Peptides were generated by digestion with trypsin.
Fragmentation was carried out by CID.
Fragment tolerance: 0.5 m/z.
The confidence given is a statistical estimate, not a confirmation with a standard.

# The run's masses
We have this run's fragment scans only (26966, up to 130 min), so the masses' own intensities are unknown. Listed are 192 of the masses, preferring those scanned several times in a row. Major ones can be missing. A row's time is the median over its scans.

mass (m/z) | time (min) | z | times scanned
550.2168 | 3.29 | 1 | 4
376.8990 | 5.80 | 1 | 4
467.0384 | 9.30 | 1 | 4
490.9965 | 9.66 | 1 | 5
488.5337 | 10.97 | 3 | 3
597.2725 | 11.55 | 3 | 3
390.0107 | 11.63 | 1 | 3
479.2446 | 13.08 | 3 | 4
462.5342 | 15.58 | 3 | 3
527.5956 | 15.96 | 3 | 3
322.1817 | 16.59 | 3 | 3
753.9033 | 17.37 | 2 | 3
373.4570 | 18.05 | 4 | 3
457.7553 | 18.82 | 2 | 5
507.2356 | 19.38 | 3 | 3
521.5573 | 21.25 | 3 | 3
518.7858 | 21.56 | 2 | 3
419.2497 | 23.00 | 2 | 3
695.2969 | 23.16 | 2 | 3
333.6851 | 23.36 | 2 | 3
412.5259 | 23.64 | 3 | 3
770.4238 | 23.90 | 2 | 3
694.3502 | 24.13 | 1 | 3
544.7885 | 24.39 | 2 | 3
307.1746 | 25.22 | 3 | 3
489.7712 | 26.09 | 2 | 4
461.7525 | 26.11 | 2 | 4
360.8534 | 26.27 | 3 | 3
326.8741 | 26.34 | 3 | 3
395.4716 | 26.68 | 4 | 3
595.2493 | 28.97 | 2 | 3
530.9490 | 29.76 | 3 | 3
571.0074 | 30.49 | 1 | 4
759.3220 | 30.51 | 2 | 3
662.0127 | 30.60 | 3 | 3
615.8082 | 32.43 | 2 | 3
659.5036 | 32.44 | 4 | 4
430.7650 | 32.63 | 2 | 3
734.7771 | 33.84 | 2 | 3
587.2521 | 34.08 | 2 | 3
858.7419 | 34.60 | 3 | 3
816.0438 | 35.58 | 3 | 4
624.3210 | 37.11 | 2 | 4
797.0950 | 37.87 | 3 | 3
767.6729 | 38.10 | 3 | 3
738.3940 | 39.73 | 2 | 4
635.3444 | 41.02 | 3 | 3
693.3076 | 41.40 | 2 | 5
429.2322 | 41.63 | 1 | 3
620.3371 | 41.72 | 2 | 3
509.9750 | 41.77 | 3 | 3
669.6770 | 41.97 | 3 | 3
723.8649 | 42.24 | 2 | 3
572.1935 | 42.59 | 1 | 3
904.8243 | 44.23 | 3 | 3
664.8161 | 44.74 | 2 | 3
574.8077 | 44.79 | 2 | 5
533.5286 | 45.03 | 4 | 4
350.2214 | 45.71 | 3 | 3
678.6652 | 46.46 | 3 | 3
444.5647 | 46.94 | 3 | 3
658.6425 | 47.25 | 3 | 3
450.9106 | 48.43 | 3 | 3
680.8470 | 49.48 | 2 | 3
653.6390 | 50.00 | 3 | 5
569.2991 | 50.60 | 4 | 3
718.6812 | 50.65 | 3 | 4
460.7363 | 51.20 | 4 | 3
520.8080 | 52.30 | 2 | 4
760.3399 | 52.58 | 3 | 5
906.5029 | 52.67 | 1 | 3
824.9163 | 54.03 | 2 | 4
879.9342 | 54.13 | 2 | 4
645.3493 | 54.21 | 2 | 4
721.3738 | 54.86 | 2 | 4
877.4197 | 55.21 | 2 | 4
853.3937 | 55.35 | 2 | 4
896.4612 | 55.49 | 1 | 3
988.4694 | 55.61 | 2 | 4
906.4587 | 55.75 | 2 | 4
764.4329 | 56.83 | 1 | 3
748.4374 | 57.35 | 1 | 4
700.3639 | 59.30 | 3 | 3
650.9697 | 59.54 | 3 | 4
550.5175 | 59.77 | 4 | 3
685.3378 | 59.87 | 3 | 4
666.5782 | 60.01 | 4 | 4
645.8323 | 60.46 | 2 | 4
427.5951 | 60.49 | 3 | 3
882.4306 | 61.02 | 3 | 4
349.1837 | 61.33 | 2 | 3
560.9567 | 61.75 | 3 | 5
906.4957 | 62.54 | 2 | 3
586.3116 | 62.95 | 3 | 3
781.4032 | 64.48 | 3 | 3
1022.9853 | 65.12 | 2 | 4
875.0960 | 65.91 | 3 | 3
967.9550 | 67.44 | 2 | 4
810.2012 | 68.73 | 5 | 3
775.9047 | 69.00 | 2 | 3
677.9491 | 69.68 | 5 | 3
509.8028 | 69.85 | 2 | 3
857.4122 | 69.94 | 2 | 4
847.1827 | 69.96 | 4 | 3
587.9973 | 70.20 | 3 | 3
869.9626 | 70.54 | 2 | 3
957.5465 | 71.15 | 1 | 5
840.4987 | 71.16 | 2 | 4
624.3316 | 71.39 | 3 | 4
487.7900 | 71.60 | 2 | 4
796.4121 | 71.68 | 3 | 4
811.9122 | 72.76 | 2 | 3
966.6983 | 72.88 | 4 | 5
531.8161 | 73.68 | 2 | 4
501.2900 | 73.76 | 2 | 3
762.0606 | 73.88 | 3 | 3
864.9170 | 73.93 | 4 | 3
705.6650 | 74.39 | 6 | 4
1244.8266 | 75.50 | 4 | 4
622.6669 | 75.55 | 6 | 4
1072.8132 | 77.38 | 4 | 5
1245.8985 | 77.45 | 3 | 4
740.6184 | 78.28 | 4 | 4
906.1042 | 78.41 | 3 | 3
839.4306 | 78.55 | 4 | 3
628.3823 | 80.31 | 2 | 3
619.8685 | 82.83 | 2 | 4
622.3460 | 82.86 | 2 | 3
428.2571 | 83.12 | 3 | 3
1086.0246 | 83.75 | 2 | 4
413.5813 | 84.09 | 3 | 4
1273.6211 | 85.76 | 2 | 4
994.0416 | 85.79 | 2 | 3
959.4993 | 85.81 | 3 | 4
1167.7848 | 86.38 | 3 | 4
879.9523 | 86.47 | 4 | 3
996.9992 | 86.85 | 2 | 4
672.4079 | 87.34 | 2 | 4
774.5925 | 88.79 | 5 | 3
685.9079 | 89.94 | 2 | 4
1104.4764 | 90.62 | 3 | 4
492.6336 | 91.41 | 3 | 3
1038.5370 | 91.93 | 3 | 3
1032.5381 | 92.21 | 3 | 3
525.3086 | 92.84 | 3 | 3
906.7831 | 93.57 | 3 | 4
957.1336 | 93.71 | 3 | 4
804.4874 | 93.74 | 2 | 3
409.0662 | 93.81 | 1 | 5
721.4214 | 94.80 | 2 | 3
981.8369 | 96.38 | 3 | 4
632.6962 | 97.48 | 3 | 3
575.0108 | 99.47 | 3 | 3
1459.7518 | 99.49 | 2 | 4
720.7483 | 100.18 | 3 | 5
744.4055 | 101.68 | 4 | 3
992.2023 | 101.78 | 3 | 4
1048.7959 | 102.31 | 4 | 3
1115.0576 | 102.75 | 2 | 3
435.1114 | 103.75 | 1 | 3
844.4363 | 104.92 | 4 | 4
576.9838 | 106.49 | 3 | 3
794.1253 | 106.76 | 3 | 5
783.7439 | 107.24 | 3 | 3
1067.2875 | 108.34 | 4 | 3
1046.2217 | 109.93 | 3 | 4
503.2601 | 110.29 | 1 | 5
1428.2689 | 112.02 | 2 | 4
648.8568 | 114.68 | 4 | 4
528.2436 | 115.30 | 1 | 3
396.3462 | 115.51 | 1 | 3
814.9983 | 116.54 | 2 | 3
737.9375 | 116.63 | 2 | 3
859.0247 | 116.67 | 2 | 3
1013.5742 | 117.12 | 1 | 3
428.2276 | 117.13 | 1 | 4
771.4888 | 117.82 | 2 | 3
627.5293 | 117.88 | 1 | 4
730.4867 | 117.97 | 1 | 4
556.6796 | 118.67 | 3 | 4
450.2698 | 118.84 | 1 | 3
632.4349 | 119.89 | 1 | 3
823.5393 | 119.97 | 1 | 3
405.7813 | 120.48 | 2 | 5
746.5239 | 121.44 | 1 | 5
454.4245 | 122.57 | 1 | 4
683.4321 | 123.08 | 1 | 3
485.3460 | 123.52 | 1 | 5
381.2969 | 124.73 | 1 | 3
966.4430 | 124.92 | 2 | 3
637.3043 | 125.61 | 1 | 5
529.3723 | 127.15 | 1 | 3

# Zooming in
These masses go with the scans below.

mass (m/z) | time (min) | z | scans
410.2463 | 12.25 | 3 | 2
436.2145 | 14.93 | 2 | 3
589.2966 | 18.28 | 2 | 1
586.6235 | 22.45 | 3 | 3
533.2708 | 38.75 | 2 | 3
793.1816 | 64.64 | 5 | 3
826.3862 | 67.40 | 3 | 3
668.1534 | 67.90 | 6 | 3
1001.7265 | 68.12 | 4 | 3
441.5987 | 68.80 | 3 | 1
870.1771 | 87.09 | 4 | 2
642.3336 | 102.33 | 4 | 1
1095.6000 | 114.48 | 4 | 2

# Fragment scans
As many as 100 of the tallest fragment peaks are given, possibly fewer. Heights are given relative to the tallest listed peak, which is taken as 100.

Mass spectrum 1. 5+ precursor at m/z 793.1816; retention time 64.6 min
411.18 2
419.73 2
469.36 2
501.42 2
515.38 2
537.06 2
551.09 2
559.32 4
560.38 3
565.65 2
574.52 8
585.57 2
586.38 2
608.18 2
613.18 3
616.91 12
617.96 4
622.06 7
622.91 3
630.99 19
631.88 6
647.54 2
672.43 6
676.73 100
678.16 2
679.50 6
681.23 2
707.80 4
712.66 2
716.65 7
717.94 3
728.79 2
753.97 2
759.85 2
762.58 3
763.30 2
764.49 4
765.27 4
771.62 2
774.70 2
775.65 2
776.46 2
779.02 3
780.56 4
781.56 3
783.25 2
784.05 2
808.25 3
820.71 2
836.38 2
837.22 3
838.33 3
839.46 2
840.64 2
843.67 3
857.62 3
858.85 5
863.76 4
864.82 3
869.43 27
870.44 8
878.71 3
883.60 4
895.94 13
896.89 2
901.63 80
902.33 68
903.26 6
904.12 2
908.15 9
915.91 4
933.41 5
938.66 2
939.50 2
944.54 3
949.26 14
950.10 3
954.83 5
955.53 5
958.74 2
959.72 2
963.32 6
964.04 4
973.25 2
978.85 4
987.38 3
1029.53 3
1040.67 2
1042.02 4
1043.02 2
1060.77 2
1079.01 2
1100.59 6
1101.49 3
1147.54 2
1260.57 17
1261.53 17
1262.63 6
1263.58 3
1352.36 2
Ion assignments: y4 469.36, y22^3+ 869.43, y23^3+ +P 901.63, b9 1029.53, b10 +A 1100.59, b11 +C[Carbamidomethyl] 1260.57, b11^2+ 630.99, y24-NH3^3+ or y24-H2O^3+ 949.26, b10 13C 1101.49
Plausible peptides:
  LGYTTGHIWAC[Carbamidomethyl]PPSEGDDYIFHC[Carbamidomethyl]HPPDQKIPKPK [90%]

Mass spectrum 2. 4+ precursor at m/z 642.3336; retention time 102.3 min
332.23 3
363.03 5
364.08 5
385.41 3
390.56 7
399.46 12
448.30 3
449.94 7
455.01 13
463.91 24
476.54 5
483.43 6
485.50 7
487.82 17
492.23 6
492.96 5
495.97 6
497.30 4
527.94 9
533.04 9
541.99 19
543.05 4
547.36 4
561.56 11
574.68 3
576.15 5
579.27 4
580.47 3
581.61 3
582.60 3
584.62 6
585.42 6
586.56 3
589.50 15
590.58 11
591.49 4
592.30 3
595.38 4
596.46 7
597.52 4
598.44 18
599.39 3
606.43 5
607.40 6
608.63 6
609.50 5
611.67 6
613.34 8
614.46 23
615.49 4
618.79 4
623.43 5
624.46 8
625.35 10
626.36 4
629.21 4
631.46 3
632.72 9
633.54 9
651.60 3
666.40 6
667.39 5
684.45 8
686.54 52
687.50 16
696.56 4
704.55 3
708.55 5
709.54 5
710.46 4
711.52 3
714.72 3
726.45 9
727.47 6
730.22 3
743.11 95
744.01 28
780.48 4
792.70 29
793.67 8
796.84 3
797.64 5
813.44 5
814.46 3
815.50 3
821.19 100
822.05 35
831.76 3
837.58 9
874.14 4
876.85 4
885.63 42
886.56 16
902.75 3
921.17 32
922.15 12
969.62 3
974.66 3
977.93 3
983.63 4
Ion assignments: y6 837.58, y7^2+ +H 487.82, y8^2+ +F 561.56, y10^2+ +SY 686.54, y11^2+ +I 743.11, y12^2+ +V 792.70, y13^2+ +G 821.19, y14^2+ +E 885.63, y15^2+ +A 921.17, y15^3+ 614.46, b6 613.34, b7 +I 726.45, b8^2+ +A 399.46, b9^2+ +E 463.91, b10 +G 983.63, b11^2+ +V 541.99, b12^2+ +I 598.44, b11-H2O^2+ 533.04, b12-H2O^2+ 589.50
Plausible peptides:
  QKIATAIAEGVISYFHWFDNQK [99%]

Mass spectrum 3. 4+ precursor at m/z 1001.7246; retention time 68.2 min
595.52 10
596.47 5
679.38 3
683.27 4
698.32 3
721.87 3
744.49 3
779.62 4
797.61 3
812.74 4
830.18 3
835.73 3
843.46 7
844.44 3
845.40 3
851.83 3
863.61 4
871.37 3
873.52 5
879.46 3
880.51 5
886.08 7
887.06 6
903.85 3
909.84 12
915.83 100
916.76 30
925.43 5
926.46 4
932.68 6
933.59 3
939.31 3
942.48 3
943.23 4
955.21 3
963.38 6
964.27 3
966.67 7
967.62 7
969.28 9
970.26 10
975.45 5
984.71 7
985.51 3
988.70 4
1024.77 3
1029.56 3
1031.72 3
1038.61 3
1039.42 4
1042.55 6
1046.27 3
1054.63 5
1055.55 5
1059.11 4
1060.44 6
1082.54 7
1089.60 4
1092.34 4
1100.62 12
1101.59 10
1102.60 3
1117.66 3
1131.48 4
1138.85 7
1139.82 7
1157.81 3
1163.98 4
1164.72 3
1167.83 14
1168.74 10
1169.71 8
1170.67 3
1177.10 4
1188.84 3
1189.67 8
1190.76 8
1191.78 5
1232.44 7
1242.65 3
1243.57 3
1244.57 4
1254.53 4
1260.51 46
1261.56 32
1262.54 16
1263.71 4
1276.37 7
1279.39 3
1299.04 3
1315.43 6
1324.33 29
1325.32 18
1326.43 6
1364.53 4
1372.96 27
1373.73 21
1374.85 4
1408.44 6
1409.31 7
Against scan 1, the neutral mass is about 42.00 Da heavier. The peaks in common include that scan's b9, b10 and b11. Moved by the same mass, divided by the ion's charge: scan 1's y23^3+ to 915.83.
Ion assignments: y7 880.51, y10 +PPD 1189.67, y10^2+ 595.52, y19^2+ 1167.83, y22^2+ +PSE 1324.33, y23^2+ +P 1372.96, y23^3+ 915.83, b8 843.46, b9 +W 1029.56, b10 +A 1100.62, b11 +C[Carbamidomethyl] 1260.51, b18-H2O^2+ 970.26, y30^3+ or b21^2+ 1190.76, b8 13C 844.44, b10 13C 1101.59, b11 13C 1261.56
Plausible peptides:
  LGYTTGHIWAC[Carbamidomethyl]PPSEGDDYIFHC[Carbamidomethyl]HPPDQKIPK[Acetyl]PK [55%]
  LGYTTGHIWAC[Carbamidomethyl]PPSEGDDYIFHC[Carbamidomethyl]HPPDQK[Acetyl]IPKPK [45%]
Localization is not certain.

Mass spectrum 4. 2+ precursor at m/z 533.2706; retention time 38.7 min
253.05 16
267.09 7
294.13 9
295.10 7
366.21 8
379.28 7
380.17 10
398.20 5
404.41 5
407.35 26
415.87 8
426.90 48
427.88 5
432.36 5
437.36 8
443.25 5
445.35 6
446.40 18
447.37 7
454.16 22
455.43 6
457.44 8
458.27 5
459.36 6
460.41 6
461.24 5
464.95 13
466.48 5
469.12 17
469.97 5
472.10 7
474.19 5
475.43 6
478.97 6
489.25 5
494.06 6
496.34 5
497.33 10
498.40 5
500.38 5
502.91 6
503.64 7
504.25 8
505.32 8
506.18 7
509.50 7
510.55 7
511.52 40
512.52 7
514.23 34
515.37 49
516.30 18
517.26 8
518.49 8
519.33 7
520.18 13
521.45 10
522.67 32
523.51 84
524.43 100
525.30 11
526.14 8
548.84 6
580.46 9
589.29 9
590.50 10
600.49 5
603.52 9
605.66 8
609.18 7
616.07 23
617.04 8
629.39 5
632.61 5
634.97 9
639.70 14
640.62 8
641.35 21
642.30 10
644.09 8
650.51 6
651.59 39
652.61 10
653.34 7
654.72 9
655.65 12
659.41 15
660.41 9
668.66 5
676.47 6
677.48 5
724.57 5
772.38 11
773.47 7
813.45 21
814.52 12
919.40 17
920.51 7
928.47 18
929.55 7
Ion assignments: y2 +FK 294.13, y6 813.45, y7 +D 928.47, y7^2+ 464.95, b2 +HD 253.05, b5 +YKD 659.41, b6 +I 772.38, b7 +F 919.40, y4-H2O 504.25, b5-H2O 641.35, y3 or y6^2+ 407.35, p-H2O^2+ 524.43, b6 13C 773.47, y6 13C 814.52, b7 13C 920.51, y7 13C 929.55
Plausible peptides:
  HDYKDIFK [99%]

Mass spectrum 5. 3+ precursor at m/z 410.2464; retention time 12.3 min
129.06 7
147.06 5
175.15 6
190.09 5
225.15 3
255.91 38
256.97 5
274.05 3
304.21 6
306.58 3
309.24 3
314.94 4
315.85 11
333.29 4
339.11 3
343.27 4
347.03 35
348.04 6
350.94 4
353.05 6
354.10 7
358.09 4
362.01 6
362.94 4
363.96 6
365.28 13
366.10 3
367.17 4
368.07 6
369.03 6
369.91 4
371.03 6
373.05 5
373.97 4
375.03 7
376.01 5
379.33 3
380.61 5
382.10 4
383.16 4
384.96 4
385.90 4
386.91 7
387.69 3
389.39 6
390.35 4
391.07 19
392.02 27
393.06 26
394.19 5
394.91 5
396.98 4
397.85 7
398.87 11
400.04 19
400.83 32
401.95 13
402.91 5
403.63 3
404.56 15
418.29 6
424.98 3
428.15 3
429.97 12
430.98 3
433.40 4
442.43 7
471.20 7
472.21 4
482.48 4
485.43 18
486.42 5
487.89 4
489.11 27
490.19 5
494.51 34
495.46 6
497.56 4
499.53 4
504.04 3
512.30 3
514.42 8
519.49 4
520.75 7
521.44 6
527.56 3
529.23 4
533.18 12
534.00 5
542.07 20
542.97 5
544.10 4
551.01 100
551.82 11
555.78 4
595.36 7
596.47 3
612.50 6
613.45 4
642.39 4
Ion assignments: y3 +AEK 347.03, y4 +A 418.29, y5 +A 489.11, y8^2+ +AK[Acetyl]K 429.97, y9^2+ +E 494.51, y10^2+ +L 551.01, y9-H2O^2+ 485.43, b10^2+ or y10-H2O^2+ 542.07, p-H2O^3+ 404.56, y5 13C 490.19
Plausible peptides:
  KLEAK[Acetyl]KAAAEK [90%]
  KLEAKK[Acetyl]AAAEK [10%]
Localization is not certain.

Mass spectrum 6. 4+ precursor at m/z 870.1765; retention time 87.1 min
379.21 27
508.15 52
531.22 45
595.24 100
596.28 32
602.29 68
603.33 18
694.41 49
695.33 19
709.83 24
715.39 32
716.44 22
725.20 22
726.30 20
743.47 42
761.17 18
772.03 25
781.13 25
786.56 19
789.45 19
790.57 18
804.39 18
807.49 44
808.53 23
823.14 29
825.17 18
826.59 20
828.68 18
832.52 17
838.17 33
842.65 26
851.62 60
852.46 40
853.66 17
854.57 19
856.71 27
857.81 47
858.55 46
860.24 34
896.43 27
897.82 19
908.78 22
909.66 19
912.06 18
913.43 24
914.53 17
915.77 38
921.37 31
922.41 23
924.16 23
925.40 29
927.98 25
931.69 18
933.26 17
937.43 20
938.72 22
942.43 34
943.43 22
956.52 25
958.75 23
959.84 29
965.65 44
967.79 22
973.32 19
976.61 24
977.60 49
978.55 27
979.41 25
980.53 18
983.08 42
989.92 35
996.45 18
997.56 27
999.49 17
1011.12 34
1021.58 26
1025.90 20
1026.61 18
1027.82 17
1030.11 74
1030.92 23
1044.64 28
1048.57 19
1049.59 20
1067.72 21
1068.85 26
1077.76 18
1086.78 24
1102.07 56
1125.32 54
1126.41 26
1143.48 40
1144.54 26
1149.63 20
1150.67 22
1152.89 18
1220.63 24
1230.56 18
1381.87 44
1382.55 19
Ion assignments: y4 531.22, y5 +A 602.29, y6 +I 715.39, y7 +A 786.56, y13^2+ 772.03, y15^2+ +GD 857.81, y17^2+ +NT 965.65, y18^2+ +E 1030.11, y19^2+ +L 1086.78, b12^2+ 709.83, b19^2+ 1125.32, b24^2+ 1381.87, y5 13C 603.33
Plausible peptides:
  AKLVYDQVSDWLENTGDWQPESEAIAEQVR selected as M+1 [85%]
  something else [15%]

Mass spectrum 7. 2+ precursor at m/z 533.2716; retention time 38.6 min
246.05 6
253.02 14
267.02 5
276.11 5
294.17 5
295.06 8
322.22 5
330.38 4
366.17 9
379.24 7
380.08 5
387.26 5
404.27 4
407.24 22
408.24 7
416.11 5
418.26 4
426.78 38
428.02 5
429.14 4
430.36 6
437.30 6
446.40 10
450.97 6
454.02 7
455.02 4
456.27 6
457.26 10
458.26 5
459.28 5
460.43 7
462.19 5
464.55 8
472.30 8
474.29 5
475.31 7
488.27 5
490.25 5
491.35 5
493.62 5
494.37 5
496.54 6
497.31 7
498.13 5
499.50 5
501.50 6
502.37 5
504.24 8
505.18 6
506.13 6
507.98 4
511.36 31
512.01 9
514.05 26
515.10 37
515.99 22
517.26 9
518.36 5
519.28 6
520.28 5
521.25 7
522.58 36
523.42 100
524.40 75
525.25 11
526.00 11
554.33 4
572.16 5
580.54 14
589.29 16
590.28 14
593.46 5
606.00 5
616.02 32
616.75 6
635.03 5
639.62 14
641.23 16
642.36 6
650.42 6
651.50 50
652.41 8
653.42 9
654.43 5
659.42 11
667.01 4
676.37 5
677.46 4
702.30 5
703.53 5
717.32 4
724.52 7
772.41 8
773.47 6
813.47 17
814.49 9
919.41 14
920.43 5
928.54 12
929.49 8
The same precursor as scan 4 and at about the same time. The peaks in common include that scan's b2, b5, b6, b7, y2, y6 and y7.
Ion assignments: y2 +FK 294.17, y3 +I 407.24, y5 +KD 650.42, y6 +Y 813.47, y7 +D 928.54, b2 +HD 253.02, b3 +Y 416.11, b5 +KD 659.42, b6 +I 772.41, b7 +F 919.41, b5-H2O 641.23, y3 13C 408.24, y6 13C 814.49, b7 13C 920.43, y7 13C 929.49
Plausible peptides:
  HDYKDIFK [99%]

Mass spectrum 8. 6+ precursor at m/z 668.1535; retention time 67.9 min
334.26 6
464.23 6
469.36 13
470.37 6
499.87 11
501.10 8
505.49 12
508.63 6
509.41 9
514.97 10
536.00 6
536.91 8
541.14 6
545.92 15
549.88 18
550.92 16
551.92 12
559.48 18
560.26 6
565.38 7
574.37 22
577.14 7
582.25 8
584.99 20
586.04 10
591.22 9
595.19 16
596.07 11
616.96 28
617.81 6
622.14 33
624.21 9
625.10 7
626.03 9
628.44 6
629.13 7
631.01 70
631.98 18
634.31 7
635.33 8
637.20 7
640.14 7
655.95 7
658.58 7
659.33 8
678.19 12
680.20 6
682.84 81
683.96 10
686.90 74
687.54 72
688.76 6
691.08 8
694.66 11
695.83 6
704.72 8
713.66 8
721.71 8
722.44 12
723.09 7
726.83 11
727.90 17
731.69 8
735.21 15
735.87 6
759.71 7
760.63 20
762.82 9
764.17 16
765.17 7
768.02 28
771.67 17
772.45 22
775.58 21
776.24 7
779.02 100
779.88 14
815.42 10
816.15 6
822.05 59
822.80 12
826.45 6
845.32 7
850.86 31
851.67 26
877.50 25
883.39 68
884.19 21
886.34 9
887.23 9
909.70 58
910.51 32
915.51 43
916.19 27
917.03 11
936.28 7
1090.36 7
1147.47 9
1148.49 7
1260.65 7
Against scan 1, the neutral mass is about 42.01 Da heavier. The peaks in common include that scan's b11, b11^2+ and y4. Moved by the same mass, divided by the ion's charge: scan 1's y22^3+ to 883.39, y23^3+ to 915.51.
Ion assignments: y4 469.36, y5 +I 582.25, y17^3+ 721.71, y19^3+ +GD 779.02, y20^3+ +E 822.05, y21^3+ +S 850.86, y22^3+ +P 883.39, y23^3+ +P 915.51, b3 +LGY 334.26, b11 1260.65, b11^2+ 631.01, b13^2+ +PP 727.90, b14^2+ +S 771.67, y4 13C 470.37
Plausible peptides:
  LGYTTGHIWAC[Carbamidomethyl]PPSEGDDYIFHC[Carbamidomethyl]HPPDQK[Acetyl]IPKPK [85%]
  LGYTTGHIWAC[Carbamidomethyl]PPSEGDDYIFHC[Carbamidomethyl]HPPDQKIPK[Acetyl]PK [10%]
Localization is not certain.

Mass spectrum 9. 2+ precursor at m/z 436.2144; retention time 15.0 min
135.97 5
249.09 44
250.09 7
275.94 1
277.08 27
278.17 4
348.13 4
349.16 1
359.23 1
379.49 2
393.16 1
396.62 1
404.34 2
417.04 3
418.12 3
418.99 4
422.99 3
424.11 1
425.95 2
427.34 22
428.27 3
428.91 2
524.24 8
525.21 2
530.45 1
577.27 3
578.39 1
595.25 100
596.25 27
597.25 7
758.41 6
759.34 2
Ion assignments: y4 524.24, y5 +A 595.25, y6 +Y 758.41, b2 +LY 277.08, b3 +A 348.13, b5 +TM[Oxidation] 596.25, y5-H2O 577.27, a2 249.09, p-H2O^2+ 427.34, imm Y 135.97, y4 13C 525.21, y5-H2O 13C 578.39, b5 13C 597.25, y6 13C 759.34
Plausible peptides:
  LYATM[Oxidation]EK [99%]

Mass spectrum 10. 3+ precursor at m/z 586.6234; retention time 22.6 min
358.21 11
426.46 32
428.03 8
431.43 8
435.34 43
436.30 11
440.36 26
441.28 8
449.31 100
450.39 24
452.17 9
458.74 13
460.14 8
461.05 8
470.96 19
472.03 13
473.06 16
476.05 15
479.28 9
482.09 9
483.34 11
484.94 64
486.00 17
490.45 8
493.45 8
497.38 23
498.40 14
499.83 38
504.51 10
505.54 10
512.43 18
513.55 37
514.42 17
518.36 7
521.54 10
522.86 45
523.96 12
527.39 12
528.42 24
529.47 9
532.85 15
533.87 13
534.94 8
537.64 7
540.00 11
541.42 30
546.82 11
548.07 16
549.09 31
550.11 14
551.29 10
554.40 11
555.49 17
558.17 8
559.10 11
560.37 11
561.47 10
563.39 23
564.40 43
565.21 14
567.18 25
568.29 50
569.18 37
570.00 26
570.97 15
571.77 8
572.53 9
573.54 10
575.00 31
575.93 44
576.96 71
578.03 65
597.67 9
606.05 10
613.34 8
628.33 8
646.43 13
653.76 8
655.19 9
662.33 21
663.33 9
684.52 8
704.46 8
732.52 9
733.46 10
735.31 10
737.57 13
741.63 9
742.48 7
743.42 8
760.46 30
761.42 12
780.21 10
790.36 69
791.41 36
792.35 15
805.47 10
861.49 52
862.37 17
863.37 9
Ion assignments: y4 449.31, y6 +NV 662.33, y7 +A 733.46, y8 +G 790.36, y9 +A 861.49, y10^2+ +H 499.83, y11^2+ +F 573.54, y14^2+ +GTK[Acetyl] 737.57, b5 613.34, b6 +F 760.46, b8^2+ +HA 484.94, b9^2+ +G 513.55, b10^2+ +A 549.09, b11^2+ +N 606.05, y4 13C 450.39, y6 13C 663.33, b6 13C 761.42, y8 13C 791.41, y9 13C 862.37
Plausible peptides:
  QRGTK[Acetyl]FHAGANVGC[Carbamidomethyl]GR [95%]

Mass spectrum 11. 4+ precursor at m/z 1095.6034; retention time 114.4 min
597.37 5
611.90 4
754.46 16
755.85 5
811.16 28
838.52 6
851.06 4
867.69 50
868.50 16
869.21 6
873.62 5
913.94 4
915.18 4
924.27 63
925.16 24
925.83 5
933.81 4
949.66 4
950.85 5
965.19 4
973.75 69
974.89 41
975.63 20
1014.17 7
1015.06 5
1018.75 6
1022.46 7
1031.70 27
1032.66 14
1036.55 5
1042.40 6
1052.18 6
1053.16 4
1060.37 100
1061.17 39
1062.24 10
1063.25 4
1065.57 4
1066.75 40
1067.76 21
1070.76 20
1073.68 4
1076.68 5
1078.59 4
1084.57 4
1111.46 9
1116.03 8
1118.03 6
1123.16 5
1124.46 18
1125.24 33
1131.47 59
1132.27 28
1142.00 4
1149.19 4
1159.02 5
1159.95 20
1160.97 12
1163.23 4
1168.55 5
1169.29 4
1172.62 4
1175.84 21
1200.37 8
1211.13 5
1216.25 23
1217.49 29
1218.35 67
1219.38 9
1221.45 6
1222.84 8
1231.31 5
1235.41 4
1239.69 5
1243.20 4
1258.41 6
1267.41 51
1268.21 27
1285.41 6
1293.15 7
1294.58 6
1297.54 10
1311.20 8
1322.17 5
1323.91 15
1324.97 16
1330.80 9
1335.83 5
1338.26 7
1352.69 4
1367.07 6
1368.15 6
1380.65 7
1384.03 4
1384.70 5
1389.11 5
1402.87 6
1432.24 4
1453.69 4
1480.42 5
Ion assignments: y9 1111.46, y11 +KL 1352.69, y18^2+ 1031.70, y19^2+ +G 1060.37, y20^2+ +E 1124.46, y21^2+ +W 1217.49, y22^2+ +V 1267.41, y23^2+ +L 1323.91, b16^2+ 867.69, b18^2+ +LV 973.75, b19^2+ +W 1066.75, b20^2+ +E 1131.47, b21^2+ +G 1159.95, b22^2+ +I 1216.25, b14^2+ or b20^3+ 754.46, b15^2+ or b22^3+ 811.16, b17^2+ or b8-NH3 924.27
Plausible peptides:
  ERAGHTC[Carbamidomethyl]EAAVIVILILVWEGIPLSLADKLYSELTETLR [90%]

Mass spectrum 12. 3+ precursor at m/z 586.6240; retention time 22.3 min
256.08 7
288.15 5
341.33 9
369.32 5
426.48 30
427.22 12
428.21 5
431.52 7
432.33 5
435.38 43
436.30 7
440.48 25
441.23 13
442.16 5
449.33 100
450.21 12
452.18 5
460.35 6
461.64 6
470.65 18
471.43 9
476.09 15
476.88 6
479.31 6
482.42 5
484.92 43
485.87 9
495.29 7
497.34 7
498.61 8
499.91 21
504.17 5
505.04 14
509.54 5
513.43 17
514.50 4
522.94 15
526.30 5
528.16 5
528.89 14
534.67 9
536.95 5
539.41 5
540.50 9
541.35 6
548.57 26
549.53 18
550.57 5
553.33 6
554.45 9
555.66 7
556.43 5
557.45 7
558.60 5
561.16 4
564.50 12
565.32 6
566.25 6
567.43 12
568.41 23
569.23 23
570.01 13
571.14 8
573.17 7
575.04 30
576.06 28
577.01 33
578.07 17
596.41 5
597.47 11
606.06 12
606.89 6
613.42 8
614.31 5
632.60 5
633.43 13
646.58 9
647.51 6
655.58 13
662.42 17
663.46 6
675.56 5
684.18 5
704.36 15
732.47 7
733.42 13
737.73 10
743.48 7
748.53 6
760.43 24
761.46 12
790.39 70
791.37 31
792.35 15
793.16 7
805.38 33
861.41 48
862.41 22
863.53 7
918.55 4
Same precursor as scan 10 and at about the same time. Shared peaks include scan 10's b11^2+, y4, y6, y7, y8, y9, y10^2+ and y14^2+.
Ion assignments: y4 449.33, y6 +NV 662.42, y7 +A 733.42, y8 +G 790.39, y9 +A 861.41, y10^2+ +H 499.91, y14^2+ 737.73, b5 613.42, b6 +F 760.43, b8^2+ +HA 484.92, b9^2+ +G 513.43, b11^2+ +AN 606.06, b12^2+ +V 655.58, b12-H2O^2+ 646.58, y4 13C 450.21, y6 13C 663.46, b6 13C 761.46, y8 13C 791.37, y9 13C 862.41
Plausible peptides:
  QRGTK[Acetyl]FHAGANVGC[Carbamidomethyl]GR [98%]

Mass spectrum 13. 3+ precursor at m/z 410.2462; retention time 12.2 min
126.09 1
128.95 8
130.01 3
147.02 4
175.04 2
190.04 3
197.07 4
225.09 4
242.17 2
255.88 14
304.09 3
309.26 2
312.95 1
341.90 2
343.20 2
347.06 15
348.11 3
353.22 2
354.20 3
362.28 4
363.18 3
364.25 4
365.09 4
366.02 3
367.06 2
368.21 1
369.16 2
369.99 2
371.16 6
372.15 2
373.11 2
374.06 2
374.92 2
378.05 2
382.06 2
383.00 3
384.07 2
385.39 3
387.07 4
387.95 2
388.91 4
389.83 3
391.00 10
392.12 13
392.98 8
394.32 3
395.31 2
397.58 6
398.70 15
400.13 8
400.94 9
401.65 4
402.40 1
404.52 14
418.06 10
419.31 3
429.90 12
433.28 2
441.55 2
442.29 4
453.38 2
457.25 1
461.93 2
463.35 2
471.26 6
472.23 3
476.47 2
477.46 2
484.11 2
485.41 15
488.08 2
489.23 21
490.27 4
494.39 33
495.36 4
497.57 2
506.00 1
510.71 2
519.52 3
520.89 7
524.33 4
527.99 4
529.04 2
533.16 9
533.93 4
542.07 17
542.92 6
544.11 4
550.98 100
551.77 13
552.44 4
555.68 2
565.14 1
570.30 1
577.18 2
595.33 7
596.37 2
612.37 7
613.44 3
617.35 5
The same precursor as scan 5 and at about the same time. The peaks in common include that scan's y3, y4, y5, y8^2+, y9^2+ and y10^2+.
Ion assignments: y1 +K 147.02, y3 +AE 347.06, y4 +A 418.06, y5 +A 489.23, y6 +K 617.35, y8^2+ +AK[Acetyl] 429.90, y9^2+ +E 494.39, y10^2+ +L 550.98, b3 +KLE 371.16, b5 +AK[Acetyl] 612.37, y4-H2O 400.13, y9-H2O^2+ 485.41, b10^2+ or y10-H2O^2+ 542.07, p-H2O^3+ 404.52, b3 13C 372.15, y5 13C 490.27, b5 13C 613.44
Plausible peptides:
  KLEAK[Acetyl]KAAAEK [98%]

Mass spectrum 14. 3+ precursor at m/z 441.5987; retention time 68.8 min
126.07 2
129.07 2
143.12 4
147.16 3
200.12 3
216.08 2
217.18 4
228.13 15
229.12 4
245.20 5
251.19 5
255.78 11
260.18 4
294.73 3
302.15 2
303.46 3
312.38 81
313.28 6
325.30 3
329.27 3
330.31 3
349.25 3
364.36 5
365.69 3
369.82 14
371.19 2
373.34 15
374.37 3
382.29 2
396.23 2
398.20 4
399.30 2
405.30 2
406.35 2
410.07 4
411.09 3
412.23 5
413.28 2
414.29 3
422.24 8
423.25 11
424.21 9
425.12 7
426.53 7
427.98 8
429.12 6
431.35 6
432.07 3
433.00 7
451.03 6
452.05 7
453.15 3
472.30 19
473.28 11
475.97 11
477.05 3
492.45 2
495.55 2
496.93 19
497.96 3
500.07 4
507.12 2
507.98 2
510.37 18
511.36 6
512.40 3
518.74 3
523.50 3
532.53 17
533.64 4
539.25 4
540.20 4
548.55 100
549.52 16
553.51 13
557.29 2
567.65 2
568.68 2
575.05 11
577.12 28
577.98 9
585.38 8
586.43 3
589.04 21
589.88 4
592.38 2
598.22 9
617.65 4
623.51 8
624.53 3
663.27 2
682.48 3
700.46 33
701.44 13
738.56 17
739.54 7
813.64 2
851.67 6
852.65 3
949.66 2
Ion assignments: y1 +K 147.16, y2 +L 260.18, y3 +L 373.34, y4 +H 510.37, y4^2+ 255.78, y5 +L 623.51, y5^2+ 312.38, y6 +D 738.56, y6^2+ 369.82, y7 +I 851.67, y9^2+ +PF 548.55, y10^2+ +G 577.12, b2 +K[Acetyl]G 228.13, b3 +P 325.30, b4 +F 472.30, b5 +I 585.38, b6 +D 700.46, b8^2+ +LH 475.97, b9^2+ +L 532.53, b10^2+ +L 589.04, a1 143.12, y3 13C 374.37, y4 13C 511.36, b5 13C 586.43, y5 13C 624.53, b6 13C 701.44, y6 13C 739.54, y7 13C 852.65
Plausible peptides:
  K[Acetyl]GPFIDLHLLK [90%]
  [Acetyl]-KGPFIDLHLLK [5%]
Localization is not certain.

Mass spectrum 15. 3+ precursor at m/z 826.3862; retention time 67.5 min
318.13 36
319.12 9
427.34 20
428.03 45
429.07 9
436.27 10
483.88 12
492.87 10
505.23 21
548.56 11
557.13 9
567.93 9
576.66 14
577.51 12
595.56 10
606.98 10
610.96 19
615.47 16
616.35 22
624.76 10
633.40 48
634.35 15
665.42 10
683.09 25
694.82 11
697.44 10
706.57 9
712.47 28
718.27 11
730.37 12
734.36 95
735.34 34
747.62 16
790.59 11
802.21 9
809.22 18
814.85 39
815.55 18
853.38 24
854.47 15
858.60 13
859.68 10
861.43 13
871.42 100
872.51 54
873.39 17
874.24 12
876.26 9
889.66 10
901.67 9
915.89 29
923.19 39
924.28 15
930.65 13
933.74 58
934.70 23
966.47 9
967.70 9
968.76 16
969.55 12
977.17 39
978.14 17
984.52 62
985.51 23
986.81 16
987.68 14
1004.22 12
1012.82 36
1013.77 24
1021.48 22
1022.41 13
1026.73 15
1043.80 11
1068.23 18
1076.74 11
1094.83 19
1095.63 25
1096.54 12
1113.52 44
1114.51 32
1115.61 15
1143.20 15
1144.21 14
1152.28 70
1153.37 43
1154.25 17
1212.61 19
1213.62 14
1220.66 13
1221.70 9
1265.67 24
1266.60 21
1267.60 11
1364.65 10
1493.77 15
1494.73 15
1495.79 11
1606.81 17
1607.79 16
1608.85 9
Ion assignments: y4 505.23, y6 +TQ 734.36, y7 +H 871.42, y7^2+ 436.27, y8 +L 984.52, y8^2+ 492.87, y9 +E 1113.52, y10 +V 1212.61, y10^2+ 606.98, y13^2+ +C[Carbamidomethyl]ML 809.22, y16^2+ +STM 968.76, b6 730.37, b7 +M 861.43, b8 +C[Carbamidomethyl] 1021.48, b10 +ML 1265.67, b11 +V 1364.65, b11^2+ 683.09, b12 +E 1493.77, b12^2+ 747.62, b13 +L 1606.81, b15^2+ +HT 923.19, b18^2+ +QSQ 1094.83, b19^2+ +D 1152.28, y7-H2O 853.38, y8-H2O 966.47, b19-H2O^2+ 1143.20, y5 or b10^2+ 633.40, y6 13C 735.34, y7-H2O 13C 854.47, y8 13C 985.51, b8 13C 1022.41, y9 13C 1114.51, y10 13C 1213.62, b10 13C 1266.60, b12 13C 1494.73, b13 13C 1607.79
Plausible peptides:
  RAQWSTMC[Carbamidomethyl]MLVELHTQSQDR [99%]

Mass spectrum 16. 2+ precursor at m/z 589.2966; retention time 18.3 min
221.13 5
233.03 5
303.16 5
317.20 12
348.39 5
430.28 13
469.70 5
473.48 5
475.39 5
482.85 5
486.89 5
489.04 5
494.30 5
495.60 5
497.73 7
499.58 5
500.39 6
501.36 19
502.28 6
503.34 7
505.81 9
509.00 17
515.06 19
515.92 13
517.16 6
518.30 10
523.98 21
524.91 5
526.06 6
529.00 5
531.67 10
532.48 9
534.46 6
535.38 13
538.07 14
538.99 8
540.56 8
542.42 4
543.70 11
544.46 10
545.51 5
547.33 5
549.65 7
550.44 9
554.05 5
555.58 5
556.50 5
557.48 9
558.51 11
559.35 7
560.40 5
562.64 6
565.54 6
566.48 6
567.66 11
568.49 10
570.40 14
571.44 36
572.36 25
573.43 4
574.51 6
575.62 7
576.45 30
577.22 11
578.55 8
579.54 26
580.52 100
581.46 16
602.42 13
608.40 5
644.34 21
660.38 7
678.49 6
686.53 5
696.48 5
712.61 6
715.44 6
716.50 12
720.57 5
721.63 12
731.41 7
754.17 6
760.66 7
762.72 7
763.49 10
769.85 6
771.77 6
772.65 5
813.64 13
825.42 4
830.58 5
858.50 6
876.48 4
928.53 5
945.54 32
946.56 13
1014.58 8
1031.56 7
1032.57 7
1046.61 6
Ion assignments: y2 +K[Acetyl]K 317.20, y3 +L 430.28, y4 +A 501.36, y5 +T 602.42, y6 +N 716.50, y7 +N 830.58, y8 +D 945.54, y9 +T 1046.61, y9^2+ 523.98, b2 +MT 233.03, b9 1031.56, y8-NH3 928.53, b9-NH3 1014.58, p-H2O^2+ 580.52, y4 13C 502.28, y8 13C 946.56
Plausible peptides:
  MTDNNTALK[Acetyl]K [98%]

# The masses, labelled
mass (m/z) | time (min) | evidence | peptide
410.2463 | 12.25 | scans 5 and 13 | KLEAK[Acetyl]KAAAEK
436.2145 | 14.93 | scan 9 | LYATM[Oxidation]EK
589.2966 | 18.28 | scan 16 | MTDNNTALK[Acetyl]K
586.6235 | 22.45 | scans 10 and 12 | QRGTK[Acetyl]FHAGANVGC[Carbamidomethyl]GR
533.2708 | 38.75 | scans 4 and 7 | HDYKDIFK
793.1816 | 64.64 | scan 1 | LGYTTGHIWAC[Carbamidomethyl]PPSEGDDYIFHC[Carbamidomethyl]HPPDQKIPKPK
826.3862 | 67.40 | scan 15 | RAQWSTMC[Carbamidomethyl]MLVELHTQSQDR
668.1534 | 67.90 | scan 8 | LGYTTGHIWAC[Carbamidomethyl]PPSEGDDYIFHC[Carbamidomethyl]HPPDQK[Acetyl]IPKPK (site uncertain)
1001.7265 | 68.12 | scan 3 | LGYTTGHIWAC[Carbamidomethyl]PPSEGDDYIFHC[Carbamidomethyl]HPPDQKIPK[Acetyl]PK (site uncertain)
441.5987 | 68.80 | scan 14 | K[Acetyl]GPFIDLHLLK (site uncertain)
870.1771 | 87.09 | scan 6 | AKLVYDQVSDWLENTGDWQPESEAIAEQVR selected as M+1
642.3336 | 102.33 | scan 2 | QKIATAIAEGVISYFHWFDNQK
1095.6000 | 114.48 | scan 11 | ERAGHTC[Carbamidomethyl]EAAVIVILILVWEGIPLSLADKLYSELTETLR